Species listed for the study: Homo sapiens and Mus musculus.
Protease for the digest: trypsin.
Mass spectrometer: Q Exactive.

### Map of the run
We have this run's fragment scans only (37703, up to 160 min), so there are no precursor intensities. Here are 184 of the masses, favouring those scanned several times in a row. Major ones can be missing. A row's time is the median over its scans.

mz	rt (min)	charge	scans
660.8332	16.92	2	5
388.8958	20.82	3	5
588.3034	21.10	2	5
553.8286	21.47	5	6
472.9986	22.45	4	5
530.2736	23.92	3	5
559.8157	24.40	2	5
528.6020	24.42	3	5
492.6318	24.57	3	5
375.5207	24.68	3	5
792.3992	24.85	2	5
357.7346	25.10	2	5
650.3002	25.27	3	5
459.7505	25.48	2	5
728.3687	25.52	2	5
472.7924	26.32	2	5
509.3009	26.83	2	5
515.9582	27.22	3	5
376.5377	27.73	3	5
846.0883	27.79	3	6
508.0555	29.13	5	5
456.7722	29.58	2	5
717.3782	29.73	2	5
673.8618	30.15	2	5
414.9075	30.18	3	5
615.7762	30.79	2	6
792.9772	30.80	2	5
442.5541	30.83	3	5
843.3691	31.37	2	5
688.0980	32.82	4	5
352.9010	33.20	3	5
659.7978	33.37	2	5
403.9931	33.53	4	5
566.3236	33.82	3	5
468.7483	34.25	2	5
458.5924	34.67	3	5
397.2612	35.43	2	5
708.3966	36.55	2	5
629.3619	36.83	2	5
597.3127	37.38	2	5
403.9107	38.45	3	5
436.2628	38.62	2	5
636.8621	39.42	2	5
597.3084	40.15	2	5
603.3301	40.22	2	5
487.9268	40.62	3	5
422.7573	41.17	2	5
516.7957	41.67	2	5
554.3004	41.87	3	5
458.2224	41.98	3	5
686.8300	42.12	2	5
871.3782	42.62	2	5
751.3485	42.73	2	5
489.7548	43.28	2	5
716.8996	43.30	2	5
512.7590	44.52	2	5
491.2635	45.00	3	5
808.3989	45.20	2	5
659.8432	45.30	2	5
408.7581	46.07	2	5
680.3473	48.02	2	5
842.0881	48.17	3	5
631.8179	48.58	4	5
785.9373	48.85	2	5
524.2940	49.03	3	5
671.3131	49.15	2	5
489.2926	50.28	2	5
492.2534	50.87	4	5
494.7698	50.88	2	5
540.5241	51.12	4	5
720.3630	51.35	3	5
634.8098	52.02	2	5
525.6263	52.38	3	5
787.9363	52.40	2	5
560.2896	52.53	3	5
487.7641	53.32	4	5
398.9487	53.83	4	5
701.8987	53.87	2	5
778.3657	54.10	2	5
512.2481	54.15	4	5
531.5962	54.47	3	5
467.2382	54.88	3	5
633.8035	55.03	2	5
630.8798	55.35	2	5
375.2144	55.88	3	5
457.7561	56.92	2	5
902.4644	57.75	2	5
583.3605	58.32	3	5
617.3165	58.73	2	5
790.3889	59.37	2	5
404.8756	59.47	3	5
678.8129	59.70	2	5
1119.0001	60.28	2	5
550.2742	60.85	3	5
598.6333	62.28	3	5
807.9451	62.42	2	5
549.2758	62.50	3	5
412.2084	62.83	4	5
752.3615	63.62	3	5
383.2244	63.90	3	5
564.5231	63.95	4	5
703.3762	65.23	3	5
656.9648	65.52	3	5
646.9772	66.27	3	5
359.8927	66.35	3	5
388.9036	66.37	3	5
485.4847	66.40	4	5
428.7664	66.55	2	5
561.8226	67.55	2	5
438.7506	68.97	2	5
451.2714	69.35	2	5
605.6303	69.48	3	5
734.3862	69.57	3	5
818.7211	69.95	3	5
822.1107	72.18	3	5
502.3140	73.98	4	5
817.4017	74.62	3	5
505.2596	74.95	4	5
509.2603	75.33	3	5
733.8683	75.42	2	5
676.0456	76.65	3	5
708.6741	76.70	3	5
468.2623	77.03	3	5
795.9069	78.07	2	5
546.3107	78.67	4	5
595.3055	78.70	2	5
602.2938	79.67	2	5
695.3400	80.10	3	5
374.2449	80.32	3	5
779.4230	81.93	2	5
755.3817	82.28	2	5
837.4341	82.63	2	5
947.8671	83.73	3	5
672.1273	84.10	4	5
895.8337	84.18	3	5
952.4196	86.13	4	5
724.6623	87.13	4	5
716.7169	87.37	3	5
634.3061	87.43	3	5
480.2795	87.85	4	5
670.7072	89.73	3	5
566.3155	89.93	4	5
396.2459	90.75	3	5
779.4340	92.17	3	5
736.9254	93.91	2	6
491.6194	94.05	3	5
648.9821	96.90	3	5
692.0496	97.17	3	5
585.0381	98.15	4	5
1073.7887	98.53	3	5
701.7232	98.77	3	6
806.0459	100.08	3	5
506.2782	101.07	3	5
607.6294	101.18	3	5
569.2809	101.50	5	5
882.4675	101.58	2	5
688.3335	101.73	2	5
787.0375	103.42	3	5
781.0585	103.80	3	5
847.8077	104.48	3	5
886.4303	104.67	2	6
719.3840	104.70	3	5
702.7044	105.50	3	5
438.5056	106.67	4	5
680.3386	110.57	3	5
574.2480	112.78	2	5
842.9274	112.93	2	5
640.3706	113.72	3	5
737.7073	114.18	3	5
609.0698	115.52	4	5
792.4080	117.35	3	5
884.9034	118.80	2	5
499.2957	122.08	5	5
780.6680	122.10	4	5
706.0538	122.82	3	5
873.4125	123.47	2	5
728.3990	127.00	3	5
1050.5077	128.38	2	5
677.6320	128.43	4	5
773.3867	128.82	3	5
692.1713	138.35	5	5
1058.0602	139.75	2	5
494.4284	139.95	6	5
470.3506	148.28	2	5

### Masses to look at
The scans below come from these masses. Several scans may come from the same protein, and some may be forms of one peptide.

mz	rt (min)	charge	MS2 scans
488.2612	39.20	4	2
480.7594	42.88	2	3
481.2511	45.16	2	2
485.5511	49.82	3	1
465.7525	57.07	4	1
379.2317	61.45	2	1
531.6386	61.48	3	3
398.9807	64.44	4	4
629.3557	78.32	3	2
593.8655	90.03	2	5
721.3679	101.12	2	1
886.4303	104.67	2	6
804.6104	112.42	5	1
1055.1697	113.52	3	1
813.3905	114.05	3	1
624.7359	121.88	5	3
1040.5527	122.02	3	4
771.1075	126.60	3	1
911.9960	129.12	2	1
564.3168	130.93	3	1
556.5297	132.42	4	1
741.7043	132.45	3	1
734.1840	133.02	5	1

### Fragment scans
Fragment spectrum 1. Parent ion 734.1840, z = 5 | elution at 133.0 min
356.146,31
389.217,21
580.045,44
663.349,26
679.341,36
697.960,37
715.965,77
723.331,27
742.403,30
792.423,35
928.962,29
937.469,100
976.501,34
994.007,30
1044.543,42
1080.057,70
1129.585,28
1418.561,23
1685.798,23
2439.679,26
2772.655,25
Matched peaks: 356.146 int(PEE) | 389.217 y3-NH3+ | 679.341 y6+ | 742.403 b7+ | 792.423 y7+ | 928.962 y18-NH3++ | 937.469 y18++ | 976.501 b19++ | 994.007 y19++ | 1044.543 y20++ | 1080.057 y21++ | 1129.585 y22++
Likeliest peptide: QSKPVTTPEEIAQVATISAN[Ammonia-loss]GDKEIGNIISDAMKK
How sure: speculative
Runners-up: QSKPVTTPEEIAQVATISANGDKEIGN[Ammonia-loss]IISDAMKK [speculative]

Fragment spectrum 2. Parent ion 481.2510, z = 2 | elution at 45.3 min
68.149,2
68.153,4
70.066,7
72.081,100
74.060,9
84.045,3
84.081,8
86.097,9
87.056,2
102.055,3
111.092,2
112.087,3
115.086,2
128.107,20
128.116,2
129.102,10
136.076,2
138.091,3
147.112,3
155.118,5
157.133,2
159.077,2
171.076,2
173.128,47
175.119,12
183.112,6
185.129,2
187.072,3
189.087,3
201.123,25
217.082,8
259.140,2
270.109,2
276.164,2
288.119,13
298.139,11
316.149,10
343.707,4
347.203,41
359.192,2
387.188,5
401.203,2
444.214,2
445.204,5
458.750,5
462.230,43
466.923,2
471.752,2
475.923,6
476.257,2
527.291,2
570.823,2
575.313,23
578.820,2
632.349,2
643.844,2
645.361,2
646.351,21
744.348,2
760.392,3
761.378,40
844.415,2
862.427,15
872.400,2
Matched peaks: 72.081 imm(V) | 74.060 imm(T) | 86.097 imm(L/I) | 112.087 imm(R-NH3) | 157.133 int(AL-CO) | 159.077 int(DA-CO) | 173.128 a2+ | 175.119 y1+ | 183.112 b2-H2O+ | 185.129 int(AL) | 187.072 int(DA) | 189.087 int(TD-CO) | 201.123 b2+ | 217.082 int(TD) | 259.140 y2-NH3+ | 270.109 int(TDA-H2O) | 276.164 y2+ | 288.119 int(TDA) | 298.139 b3-H2O+ | 316.149 b3+ | 347.203 y3+ | 359.192 a4+ | 387.188 b4+ | 401.203 int(TDAL) | 444.214 y4-H2O+ | 445.204 y4-NH3+ | 462.230 y4+ | 575.313 y5+ | 646.351 y6+ | 744.348 y7-NH3+ | 761.378 y7+ | 844.415 y8-H2O+ | 862.427 y8+
Likeliest peptide: VTDALN[Deamidated]ATR
How sure: firm

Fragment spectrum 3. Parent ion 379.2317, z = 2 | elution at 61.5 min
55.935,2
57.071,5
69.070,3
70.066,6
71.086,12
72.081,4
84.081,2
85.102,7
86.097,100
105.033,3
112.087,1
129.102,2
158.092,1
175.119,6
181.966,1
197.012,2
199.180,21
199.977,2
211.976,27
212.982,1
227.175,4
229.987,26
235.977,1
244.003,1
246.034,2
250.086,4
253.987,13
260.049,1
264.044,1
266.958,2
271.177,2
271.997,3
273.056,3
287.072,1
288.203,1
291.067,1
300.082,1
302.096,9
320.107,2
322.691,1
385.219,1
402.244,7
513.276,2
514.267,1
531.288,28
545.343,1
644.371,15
Matched peaks: 86.097 imm(L/I) | 112.087 imm(R-NH3) | 158.092 y1-NH3+ | 175.119 y1+ | 199.180 a2+ | 227.175 b2+ | 271.177 y2-NH3+ | 288.203 y2+ | 322.691 y6++ | 385.219 y3-H2O+ | 513.276 y5-H2O+ | 531.288 y5+ | 644.371 y6+
Likeliest peptide: ILGADLR
How sure: speculative
Runners-up: IIGADLR [speculative]

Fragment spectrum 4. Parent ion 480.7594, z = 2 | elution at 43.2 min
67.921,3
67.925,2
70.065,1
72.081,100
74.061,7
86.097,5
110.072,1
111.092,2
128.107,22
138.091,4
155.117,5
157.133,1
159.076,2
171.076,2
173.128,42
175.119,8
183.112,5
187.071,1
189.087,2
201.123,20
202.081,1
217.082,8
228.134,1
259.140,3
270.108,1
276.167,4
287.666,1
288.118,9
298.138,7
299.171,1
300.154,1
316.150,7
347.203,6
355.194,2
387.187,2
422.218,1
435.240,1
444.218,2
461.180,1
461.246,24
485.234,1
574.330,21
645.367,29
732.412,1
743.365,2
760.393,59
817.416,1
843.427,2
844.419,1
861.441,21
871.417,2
Compared with scan 2, this peptide measures about 0.98 Da lighter. The peaks in common include that scan's b2+, b3+, b4+, y1+, y2+ and y3+. Moved by the same mass: that scan's y4+ to 461.246, y5+ to 574.330, y6+ to 645.367, y7+ to 760.393, y8+ to 861.441.
Matched peaks: 72.081 imm(V) | 74.061 imm(T) | 86.097 imm(L/I) | 159.076 int(DA-CO) | 173.128 a2+ | 175.119 y1+ | 183.112 b2-H2O+ | 187.071 int(DA) | 189.087 int(TD-CO) | 201.123 b2+ | 217.082 int(TD) | 228.134 int(LN) | 259.140 y2-NH3+ | 270.108 int(TDA-H2O) | 276.167 y2+ | 287.666 y5++ | 288.118 int(TDA) | 298.138 b3-H2O+ | 299.171 int(ALN) | 300.154 int(DAL) | 316.150 b3+ | 347.203 y3+ | 387.187 b4+ | 422.218 y8-H2O++ | 444.218 y4-NH3+ | 461.246 y4+ | 574.330 y5+ | 645.367 y6+ | 743.365 y7-NH3+ | 760.393 y7+ | 843.427 y8-H2O+ | 844.419 y8-NH3+ | 861.441 y8+
Likeliest peptide: VTDALNATR
How sure: firm

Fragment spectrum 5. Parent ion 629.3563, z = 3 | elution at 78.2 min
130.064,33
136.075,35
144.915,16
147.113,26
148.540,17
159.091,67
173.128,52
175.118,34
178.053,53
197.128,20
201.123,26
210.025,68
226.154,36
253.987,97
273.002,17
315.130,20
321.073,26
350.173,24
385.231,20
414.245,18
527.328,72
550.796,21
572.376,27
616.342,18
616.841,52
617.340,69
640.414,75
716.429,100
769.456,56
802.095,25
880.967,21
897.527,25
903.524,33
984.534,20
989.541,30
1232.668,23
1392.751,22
Matched peaks: 147.113 y1+ | 159.091 imm(W) | 385.231 b7++ | 414.245 b4+ | 527.328 b5+ | 572.376 y5+ | 640.414 b6+ | 716.429 y7+ | 769.456 b7+ | 989.541 y9+
Likeliest peptide: GRTVIIEQSWGSPKVTK
How sure: firm

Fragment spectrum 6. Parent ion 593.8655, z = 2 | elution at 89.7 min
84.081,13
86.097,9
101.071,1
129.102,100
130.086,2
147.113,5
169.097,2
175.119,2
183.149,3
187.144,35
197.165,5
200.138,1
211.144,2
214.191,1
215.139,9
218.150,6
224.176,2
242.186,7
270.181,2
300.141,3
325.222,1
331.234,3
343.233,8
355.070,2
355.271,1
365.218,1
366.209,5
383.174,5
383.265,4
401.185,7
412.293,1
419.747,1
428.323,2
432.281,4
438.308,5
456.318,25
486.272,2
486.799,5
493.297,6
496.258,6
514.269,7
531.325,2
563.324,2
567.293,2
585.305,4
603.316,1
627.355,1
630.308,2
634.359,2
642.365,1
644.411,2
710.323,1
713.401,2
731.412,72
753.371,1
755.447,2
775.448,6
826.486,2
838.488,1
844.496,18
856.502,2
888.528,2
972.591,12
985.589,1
Matched peaks: 84.081 imm(K-NH3) | 86.097 imm(L/I) | 129.102 y1-H2O+ | 130.086 y1-NH3+ | 147.113 y1+ | 169.097 int(PA) | 183.149 int(IP-CO) | 187.144 a2+ | 200.138 y2-H2O+ | 211.144 int(IP) | 214.191 int(LK-CO) | 215.139 b2+ | 218.150 y2+ | 242.186 int(LK) | 325.222 b3-H2O+ | 331.234 y3+ | 343.233 b3+ | 355.271 int(LKI) | 366.209 y7++ | 401.185 int(PAMT) | 419.747 b8-H2O++ | 428.323 a4+ | 432.281 y4+ | 438.308 b4-H2O+ | 456.318 b4+ | 486.799 y9++ | 514.269 int(PAMTI) | 563.324 y5+ | 585.305 int(PAMTIA) | 634.359 y6+ | 713.401 y7-H2O+ | 731.412 y7+ | 755.447 b7+ | 826.486 y8-H2O+ | 838.488 b8-H2O+ | 844.496 y8+ | 856.502 b8+ | 972.591 y9+
Likeliest peptide: TLKIPAMTIAK
How sure: firm

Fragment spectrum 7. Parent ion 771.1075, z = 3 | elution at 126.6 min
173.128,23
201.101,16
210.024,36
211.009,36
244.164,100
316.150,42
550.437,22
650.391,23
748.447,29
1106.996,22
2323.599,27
Matched peaks: 173.128 a2+ | 244.164 y2+ | 316.150 b3+ | 650.391 y11++ | 748.447 y13++
Likeliest peptide: SLDIVC[Carbamidomethyl]KPVPFFLRGQPIPK
How sure: tentative

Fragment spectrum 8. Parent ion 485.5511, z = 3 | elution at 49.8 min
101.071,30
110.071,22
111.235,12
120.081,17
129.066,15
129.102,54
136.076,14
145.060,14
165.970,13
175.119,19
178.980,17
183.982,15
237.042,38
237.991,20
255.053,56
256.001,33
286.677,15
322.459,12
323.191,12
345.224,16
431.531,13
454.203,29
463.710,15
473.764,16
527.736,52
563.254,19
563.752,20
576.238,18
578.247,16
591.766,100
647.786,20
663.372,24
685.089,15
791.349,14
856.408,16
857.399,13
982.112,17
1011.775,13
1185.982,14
Matched peaks: 101.071 imm(Q) | 120.081 imm(F) | 145.060 b2+ | 175.119 y1+ | 454.203 y8++ | 527.736 y9++ | 563.254 y10++ | 563.752 y10++ M+1 | 591.766 y11++
Likeliest peptide: SGQGAFGNMC[Carbamidomethyl]RGGR
How sure: good

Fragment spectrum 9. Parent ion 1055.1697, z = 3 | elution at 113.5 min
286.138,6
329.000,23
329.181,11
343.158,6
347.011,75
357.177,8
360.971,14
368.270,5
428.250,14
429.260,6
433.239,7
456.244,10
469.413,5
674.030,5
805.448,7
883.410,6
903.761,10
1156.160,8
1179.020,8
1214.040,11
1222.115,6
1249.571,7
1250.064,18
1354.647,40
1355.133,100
Matched peaks: 286.138 b3+ | 329.181 y3-NH3+ | 343.158 b4+ | 357.177 int(DLQ) | 428.250 a5+ | 433.239 y4+ | 456.244 b5+ | 883.410 y15++ | 1214.040 y21++ | 1249.571 y22++ | 1250.064 y22++ M+1 | 1354.647 y24++
Likeliest peptide: VADGLPLAASMQEDEQSGRDLQQYQSQAK
How sure: good

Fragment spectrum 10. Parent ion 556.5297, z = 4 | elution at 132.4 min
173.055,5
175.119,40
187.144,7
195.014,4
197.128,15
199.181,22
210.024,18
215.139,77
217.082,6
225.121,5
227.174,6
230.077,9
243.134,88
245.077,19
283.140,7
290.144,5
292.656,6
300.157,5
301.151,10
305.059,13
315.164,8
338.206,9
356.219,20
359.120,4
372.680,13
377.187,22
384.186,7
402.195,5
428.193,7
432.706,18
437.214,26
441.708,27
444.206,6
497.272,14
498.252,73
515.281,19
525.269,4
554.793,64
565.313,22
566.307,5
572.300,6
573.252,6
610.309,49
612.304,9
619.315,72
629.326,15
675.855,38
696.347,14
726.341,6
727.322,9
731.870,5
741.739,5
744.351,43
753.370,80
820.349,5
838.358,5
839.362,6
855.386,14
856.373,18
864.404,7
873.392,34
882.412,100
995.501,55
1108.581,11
Matched peaks: 173.055 b2+ | 175.119 y1+ | 187.144 int(TL-CO) | 197.128 int(TL-H2O) | 199.181 int(II-CO) | 215.139 int(TL) | 217.082 int(DE-CO) | 225.121 int(EL-H2O) | 227.174 int(II) | 230.077 int(ND) | 243.134 int(EL) | 245.077 int(DE) | 283.140 b3-H2O+ | 290.144 y2+ | 300.157 int(IEG) | 301.151 b3+ | 315.164 b6++ | 338.206 int(LEI-H2O) | 356.219 int(LEI) | 359.120 int(NDE) | 372.680 b7++ | 377.187 y6++ | 384.186 b4-H2O+ | 402.195 b4+ | 428.193 b8-H2O++ | 432.706 y7-H2O++ | 437.214 y3+ | 441.708 y7++ | 444.206 int(TLND) | 497.272 b5-H2O+ | 498.252 y8++ | 515.281 b5+ | 554.793 y9++ | 565.313 y4+ | 610.309 y10-H2O++ | 612.304 b6-NH3+ | 619.315 y10++ | 629.326 b6+ | 675.855 y11++ | 696.347 y5+ | 726.341 b7-H2O+ | 727.322 b7-NH3+ | 731.870 y12-NH3++ | 744.351 b7+ | 753.370 y6+ | 855.386 b8-H2O+ | 856.373 b8-NH3+ | 864.404 y7-H2O+ | 873.392 b8+ | 882.412 y7+ | 995.501 y8+ | 1108.581 y9+
Likeliest peptide: DGKTLNDELEIIEGMKFDR
How sure: firm

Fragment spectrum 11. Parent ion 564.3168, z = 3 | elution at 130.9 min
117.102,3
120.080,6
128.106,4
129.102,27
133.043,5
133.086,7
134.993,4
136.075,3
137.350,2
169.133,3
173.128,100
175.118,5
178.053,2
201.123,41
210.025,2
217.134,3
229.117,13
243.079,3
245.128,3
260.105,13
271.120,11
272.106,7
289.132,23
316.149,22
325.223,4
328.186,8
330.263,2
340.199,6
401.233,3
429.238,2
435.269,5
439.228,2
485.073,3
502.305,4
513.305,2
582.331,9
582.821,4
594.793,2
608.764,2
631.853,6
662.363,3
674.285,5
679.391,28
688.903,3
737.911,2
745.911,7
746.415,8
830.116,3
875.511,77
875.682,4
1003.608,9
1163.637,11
Matched peaks: 120.080 imm(F) | 133.043 imm(C(cam)) | 173.128 a2+ | 175.118 y1+ | 201.123 b2+ | 217.134 int(PF-CO) | 229.117 int(LD) | 245.128 int(PF) | 260.105 int(VC[Carbamidomethyl]) | 289.132 int(C[Carbamidomethyl]K) | 316.149 b3+ | 325.223 int(KPV) | 328.186 int(DIV) | 340.199 y5++ | 429.238 b4+ | 435.269 y3+ | 502.305 y8++ | 631.853 y10++ | 662.363 y5-NH3+ | 679.391 y5+ | 745.911 y12++ | 746.415 y12++ M+1 | 875.511 y7+ | 1003.608 y8+ | 1163.637 y9+
Likeliest peptide: SLDIVC[Carbamidomethyl]KPVPFFLR
How sure: firm

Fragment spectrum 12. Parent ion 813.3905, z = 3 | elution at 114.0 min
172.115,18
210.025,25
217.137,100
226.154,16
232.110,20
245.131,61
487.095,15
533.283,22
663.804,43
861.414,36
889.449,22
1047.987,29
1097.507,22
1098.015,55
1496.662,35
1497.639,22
Matched peaks: 217.137 a2+ | 226.154 int(PK) | 245.131 b2+ | 533.283 y4+ | 861.414 y14++ | 889.449 y7+ | 1047.987 y17++ | 1097.507 y18++ | 1098.015 y18++ M+1 | 1496.662 y12+
Likeliest peptide: MIVC[Carbamidomethyl]VNPKAEDYEENLQVMR
How sure: good

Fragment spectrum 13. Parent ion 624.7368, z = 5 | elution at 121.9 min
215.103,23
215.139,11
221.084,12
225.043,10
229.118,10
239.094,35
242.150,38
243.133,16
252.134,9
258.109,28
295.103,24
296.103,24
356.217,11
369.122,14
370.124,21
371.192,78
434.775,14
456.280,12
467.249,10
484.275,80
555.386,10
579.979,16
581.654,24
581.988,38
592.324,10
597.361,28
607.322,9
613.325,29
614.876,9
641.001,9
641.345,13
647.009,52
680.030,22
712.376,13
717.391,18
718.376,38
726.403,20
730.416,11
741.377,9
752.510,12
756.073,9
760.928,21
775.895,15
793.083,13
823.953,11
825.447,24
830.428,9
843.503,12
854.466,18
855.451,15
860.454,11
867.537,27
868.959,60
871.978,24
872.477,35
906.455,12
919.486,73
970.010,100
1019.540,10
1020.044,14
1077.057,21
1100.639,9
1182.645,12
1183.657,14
Matched peaks: 215.103 int(DV) | 215.139 int(EI-CO) | 229.118 int(LD) | 242.150 b2+ | 243.133 int(EI) | 258.109 int(QE) | 356.217 int(EII) | 371.192 b3+ | 456.280 a4+ | 467.249 b4-NH3+ | 484.275 b4+ | 597.361 b5+ | 613.325 y15+++ | 614.876 y10++ | 647.009 y16+++ | 680.030 y17+++ | 718.376 y18+++ | 726.403 b6+ | 730.416 y6+ | 756.073 y19+++ | 760.928 y12++ | 825.447 y13++ | 843.503 y7+ | 854.466 b7+ | 860.454 y14-NH3++ | 868.959 y14++ | 919.486 y15++ | 970.010 y16++ | 1019.540 y17++ | 1020.044 y17++ M+1 | 1077.057 y18++ | 1100.639 y9+
Likeliest peptide: IQEIIEQLDVTTSEYEKEKLNERLAK
How sure: firm

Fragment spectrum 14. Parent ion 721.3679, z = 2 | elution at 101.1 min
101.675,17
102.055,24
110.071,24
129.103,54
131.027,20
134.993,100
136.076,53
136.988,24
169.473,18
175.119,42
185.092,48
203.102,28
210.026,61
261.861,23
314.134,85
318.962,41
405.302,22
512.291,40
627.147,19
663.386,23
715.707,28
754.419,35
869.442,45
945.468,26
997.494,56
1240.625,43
Matched peaks: 102.055 imm(E) | 110.071 imm(H) | 175.119 y1+ | 185.092 b2-H2O+ | 203.102 b2+ | 314.134 b3-H2O+ | 512.291 y4+ | 754.419 y6+ | 869.442 y7+ | 997.494 y8+
Likeliest peptide: TTELQDELSHLR
How sure: firm

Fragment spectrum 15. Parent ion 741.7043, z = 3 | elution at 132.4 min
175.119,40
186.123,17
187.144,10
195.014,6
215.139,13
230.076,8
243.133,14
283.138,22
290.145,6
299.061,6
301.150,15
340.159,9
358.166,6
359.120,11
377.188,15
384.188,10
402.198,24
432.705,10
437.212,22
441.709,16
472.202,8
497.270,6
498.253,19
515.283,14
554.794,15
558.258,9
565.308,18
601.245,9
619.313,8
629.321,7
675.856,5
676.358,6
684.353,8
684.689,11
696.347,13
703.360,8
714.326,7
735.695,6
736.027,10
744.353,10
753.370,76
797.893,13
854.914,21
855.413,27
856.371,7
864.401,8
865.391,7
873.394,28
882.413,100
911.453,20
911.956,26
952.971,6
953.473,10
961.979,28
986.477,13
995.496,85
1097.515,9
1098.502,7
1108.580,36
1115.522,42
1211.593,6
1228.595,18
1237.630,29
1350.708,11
Same neutral mass as scan 10, at another charge and at about the same time. Recurring here: that scan's y7+, y7++, y8+, y8++, y9+, y9++, y10++ and y11++.
Matched peaks: 175.119 y1+ | 186.123 int(GK) | 187.144 int(TL-CO) | 215.139 int(TL) | 230.076 int(ND) | 243.133 int(EL) | 283.138 b3-H2O+ | 290.145 y2+ | 301.150 b3+ | 359.120 int(NDE) | 377.188 y6++ | 384.188 b4-H2O+ | 402.198 b4+ | 432.705 y7-H2O++ | 437.212 y3+ | 441.709 y7++ | 472.202 int(LNDE) | 497.270 b5-H2O+ | 498.253 y8++ | 515.283 b5+ | 554.794 y9++ | 565.308 y4+ | 619.313 y10++ | 629.321 b6+ | 675.856 y11++ | 676.358 y11++ M+1 | 684.353 y17+++ | 684.689 y17+++ M+1 | 696.347 y5+ | 703.360 y18+++ | 735.695 parent-H2O+++ | 736.027 parent-NH3+++ | 744.353 b7+ | 753.370 y6+ | 797.893 y13++ | 854.914 y14++ | 855.413 y14++ M+1 | 856.371 b8-NH3+ | 864.401 y7-H2O+ | 865.391 y7-NH3+ | 873.394 b8+ | 882.413 y7+ | 911.453 y15++ | 911.956 y15++ M+1 | 952.971 y16-H2O++ | 953.473 y16-NH3++ | 961.979 y16++ | 986.477 b9+ | 995.496 y8+ | 1097.515 b10-H2O+ | 1098.502 b10-NH3+ | 1108.580 y9+ | 1115.522 b10+ | 1228.595 b11+ | 1237.630 y10+ | 1350.708 y11+
Likeliest peptide: DGKTLNDELEIIEGMKFDR
How sure: firm

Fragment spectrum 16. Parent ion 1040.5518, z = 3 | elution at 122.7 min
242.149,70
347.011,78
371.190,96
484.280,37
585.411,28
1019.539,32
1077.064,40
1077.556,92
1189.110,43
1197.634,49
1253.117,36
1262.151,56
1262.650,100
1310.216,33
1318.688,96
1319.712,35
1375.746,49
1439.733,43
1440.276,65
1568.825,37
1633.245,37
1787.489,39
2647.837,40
Same neutral mass as scan 13, in a different charge state. The peaks in common include that scan's b2+, b3+, b4+, y17++ and y18++.
Matched peaks: 242.149 b2+ | 371.190 b3+ | 484.280 b4+ | 1019.539 y17++ | 1077.064 y18++ | 1189.110 y20-NH3++ | 1197.634 y20++ | 1262.151 y21++ | 1262.650 y21++ M+1 | 1318.688 y22++ | 1439.733 y24++
Likeliest peptide: IQEIIEQLDVTTSEYEKEKLNERLAK
How sure: good

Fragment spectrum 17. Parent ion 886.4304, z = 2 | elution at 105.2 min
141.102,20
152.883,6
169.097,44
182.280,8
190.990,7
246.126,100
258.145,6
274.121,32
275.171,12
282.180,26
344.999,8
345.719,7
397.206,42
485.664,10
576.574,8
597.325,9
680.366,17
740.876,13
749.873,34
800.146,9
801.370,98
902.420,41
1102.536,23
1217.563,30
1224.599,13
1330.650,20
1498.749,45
Matched peaks: 141.102 int(PA-CO) | 169.097 int(PA) | 246.126 a2+ | 258.145 y2-NH3+ | 274.121 b2+ | 275.171 y2+ | 282.180 int(IPA) | 397.206 int(PALD) | 597.325 int(PALDSL) | 749.873 y14++ | 801.370 y7+ | 902.420 y8+ | 1102.536 y10+ | 1217.563 y11+ | 1330.650 y12+ | 1498.749 y14+
Likeliest peptide: C[Carbamidomethyl]IPALDSLTPANEDQK
How sure: good

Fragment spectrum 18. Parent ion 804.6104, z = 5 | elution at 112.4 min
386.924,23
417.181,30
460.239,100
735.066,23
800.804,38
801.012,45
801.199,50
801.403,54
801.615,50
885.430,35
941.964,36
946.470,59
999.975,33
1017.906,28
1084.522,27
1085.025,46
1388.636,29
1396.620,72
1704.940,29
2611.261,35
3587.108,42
Matched peaks: -
Likeliest peptide: none found

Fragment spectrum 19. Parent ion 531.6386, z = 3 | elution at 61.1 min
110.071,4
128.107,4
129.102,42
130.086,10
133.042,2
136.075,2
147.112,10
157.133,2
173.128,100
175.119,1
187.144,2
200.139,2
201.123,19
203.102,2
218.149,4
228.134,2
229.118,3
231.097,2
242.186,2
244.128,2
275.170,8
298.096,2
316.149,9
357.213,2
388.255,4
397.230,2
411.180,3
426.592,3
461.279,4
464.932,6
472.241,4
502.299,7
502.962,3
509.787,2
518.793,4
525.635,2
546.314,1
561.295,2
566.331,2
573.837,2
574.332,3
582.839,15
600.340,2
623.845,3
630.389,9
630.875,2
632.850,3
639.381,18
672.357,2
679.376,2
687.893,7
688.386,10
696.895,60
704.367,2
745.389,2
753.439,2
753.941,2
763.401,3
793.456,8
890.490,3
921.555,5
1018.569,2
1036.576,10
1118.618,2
Matched peaks: 129.102 y1-H2O+ | 130.086 y1-NH3+ | 136.075 imm(Y) | 147.112 y1+ | 173.128 a2+ | 200.139 y2-H2O+ | 201.123 b2+ | 218.149 y2+ | 228.134 int(NI) | 229.118 int(ID) | 242.186 int(LK) | 244.128 int(KD) | 275.170 y3+ | 316.149 b3+ | 357.213 int(DLK) | 388.255 y4+ | 397.230 y7++ | 426.592 y11+++ | 461.279 y8++ | 464.932 y12+++ | 472.241 int(DLKD) | 502.299 y5+ | 509.787 y9-H2O++ | 518.793 y9++ | 525.635 parent-H2O+++ | 546.314 b9++ | 573.837 y10-H2O++ | 574.332 y10-NH3++ | 582.839 y10++ | 630.389 y6+ | 630.875 y11-NH3++ | 639.381 y11++ | 672.357 b6+ | 679.376 b12-H2O++ | 687.893 y12-H2O++ | 688.386 b12++ | 696.895 y12++ | 753.439 y13++ | 753.941 y13++ M+1 | 793.456 y7+ | 921.555 y8+ | 1018.569 y9-H2O+ | 1036.576 y9+
Likeliest peptide: SIDLKDKYKNIGAK
How sure: firm

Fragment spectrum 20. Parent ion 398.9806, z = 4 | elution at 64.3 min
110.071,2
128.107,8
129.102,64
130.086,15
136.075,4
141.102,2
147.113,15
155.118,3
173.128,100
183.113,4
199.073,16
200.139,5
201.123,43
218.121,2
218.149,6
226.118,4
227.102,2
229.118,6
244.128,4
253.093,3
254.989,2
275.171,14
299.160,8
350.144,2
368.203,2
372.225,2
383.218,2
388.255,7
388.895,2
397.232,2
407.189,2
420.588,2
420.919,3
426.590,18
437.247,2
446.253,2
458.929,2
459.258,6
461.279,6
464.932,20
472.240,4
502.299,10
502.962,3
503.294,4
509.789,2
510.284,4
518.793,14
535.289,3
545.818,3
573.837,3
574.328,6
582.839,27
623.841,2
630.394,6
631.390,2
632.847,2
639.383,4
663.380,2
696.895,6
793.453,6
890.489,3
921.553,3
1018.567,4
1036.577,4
Same neutral mass as scan 19, at another charge, but 3 min later. The peaks in common include that scan's y8++, y9+, y9++, y10++, y11++, y11+++, y12++ and y12+++.
Matched peaks: 129.102 y1-H2O+ | 130.086 y1-NH3+ | 136.075 imm(Y) | 147.113 y1+ | 173.128 a2+ | 183.113 b2-H2O+ | 200.139 y2-H2O+ | 201.123 b2+ | 218.149 y2+ | 229.118 int(ID) | 244.128 int(KD) | 275.171 y3+ | 372.225 int(KDK) | 388.255 y4+ | 388.895 y10+++ | 397.232 y7++ | 407.189 int(DKY) | 426.590 y11+++ | 459.258 b12+++ | 461.279 y8++ | 464.932 y12+++ | 472.240 int(DLKD) | 502.299 y5+ | 509.789 y9-H2O++ | 510.284 y9-NH3++ | 518.793 y9++ | 535.289 int(KDKY) | 573.837 y10-H2O++ | 574.328 y10-NH3++ | 582.839 y10++ | 630.394 y6+ | 639.383 y11++ | 696.895 y12++ | 793.453 y7+ | 921.553 y8+ | 1018.567 y9-H2O+ | 1036.577 y9+
Likeliest peptide: SIDLKDKYKNIGAK
How sure: firm

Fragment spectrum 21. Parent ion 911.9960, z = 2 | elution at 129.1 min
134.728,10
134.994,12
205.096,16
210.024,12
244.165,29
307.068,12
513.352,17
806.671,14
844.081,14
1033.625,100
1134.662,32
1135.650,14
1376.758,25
Matched peaks: 205.096 int(GF) | 244.165 y2+ | 513.352 y4+ | 1033.625 y8+ | 1134.662 y9+ | 1376.758 y12+
Likeliest peptide: LGFEGGQTPFYIRIPK
How sure: good

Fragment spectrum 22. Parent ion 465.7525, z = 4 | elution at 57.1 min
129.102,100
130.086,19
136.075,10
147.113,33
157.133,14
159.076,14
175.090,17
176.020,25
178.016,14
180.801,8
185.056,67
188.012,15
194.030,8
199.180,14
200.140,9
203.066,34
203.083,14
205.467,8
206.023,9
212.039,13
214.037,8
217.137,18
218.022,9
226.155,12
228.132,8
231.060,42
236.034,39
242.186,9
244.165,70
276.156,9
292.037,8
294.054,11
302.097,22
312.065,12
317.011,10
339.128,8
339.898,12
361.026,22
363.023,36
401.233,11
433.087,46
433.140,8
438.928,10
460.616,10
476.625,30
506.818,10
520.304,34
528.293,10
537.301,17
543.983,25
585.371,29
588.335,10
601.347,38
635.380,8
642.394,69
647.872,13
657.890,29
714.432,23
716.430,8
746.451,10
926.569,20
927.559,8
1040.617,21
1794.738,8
Matched peaks: 129.102 y1-H2O+ | 130.086 y1-NH3+ | 147.113 y1+ | 203.066 a2+ | 231.060 b2+ | 276.156 y2+ | 302.097 b3+ | 401.233 y11+++ | 433.140 b4+ | 438.928 y12+++ | 476.625 y13+++ | 520.304 y14+++ | 528.293 y10-H2O++ | 537.301 y10++ | 543.983 y15+++ | 588.335 y5+ | 601.347 y11++ | 657.890 y12++ | 714.432 y13++ | 716.430 y6+
Likeliest peptide: DDAMLLKGKGDKAQIEK
How sure: firm

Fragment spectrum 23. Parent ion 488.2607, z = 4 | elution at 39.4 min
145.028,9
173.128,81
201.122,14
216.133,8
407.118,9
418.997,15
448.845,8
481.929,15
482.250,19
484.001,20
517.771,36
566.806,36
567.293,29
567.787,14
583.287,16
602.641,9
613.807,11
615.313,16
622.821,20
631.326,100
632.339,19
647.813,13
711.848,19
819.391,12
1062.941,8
Matched peaks: -
Likeliest peptide: unidentified

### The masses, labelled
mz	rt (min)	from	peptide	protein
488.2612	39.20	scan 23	unknown	-
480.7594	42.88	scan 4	VTDALNATR	HSPD1
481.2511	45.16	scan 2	VTDALN[Deamidated]ATR	HSPD1
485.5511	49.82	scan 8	SGQGAFGNMC[Carbamidomethyl]RGGR	RPL4
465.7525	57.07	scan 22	DDAMLLKGKGDKAQIEK	HSPD1
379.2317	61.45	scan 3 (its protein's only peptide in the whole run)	ILGADLR (only a guess)	Lcmt2, if the peptide is right (rests on one peptide)
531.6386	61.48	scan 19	SIDLKDKYKNIGAK	HSPD1
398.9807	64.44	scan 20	SIDLKDKYKNIGAK	HSPD1
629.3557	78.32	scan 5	GRTVIIEQSWGSPKVTK	HSPD1
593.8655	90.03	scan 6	TLKIPAMTIAK	HSPD1
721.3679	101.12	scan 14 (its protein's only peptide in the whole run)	TTELQDELSHLR	MTFR1L (rests on one peptide)
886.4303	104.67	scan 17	C[Carbamidomethyl]IPALDSLTPANEDQK	HSPD1
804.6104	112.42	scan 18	unknown	-
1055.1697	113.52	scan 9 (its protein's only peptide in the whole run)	VADGLPLAASMQEDEQSGRDLQQYQSQAK	SEC22B (rests on one peptide)
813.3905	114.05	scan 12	MIVC[Carbamidomethyl]VNPKAEDYEENLQVMR	KIF23
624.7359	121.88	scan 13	IQEIIEQLDVTTSEYEKEKLNERLAK	HSPD1
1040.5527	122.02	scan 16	IQEIIEQLDVTTSEYEKEKLNERLAK	HSPD1
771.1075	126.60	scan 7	SLDIVC[Carbamidomethyl]KPVPFFLRGQPIPK (uncertain)	MRPL15, if the peptide is right
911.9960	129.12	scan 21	LGFEGGQTPFYIRIPK	MRPL15
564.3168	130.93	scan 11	SLDIVC[Carbamidomethyl]KPVPFFLR	MRPL15
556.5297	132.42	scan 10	DGKTLNDELEIIEGMKFDR	HSPD1
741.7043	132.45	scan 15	DGKTLNDELEIIEGMKFDR	HSPD1
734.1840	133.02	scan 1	QSKPVTTPEEIAQVATISAN[Ammonia-loss]GDKEIGNIISDAMKK (only a guess)	HSPD1, if the peptide is right

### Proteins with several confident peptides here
- Scans 2, 4, 5, 6, 10, 13, 15, 16, 17, 19, 20 and 22: 8 peptides of 60 kDa heat shock protein, mitochondrial (HSPD1, P10809). These scans cover residues 59-75, 83-96, 203-221, 353-369, 371-396, 421-429, 447-462 and 471-481 of its 573 residues. Scan 1 may belong here too.
- Scans 11 and 21: 2 peptides of Large ribosomal subunit protein uL15m (MRPL15, Q9P015). These scans cover residues 65-80 and 183-196 of its 296 residues. Scan 7 may belong here too.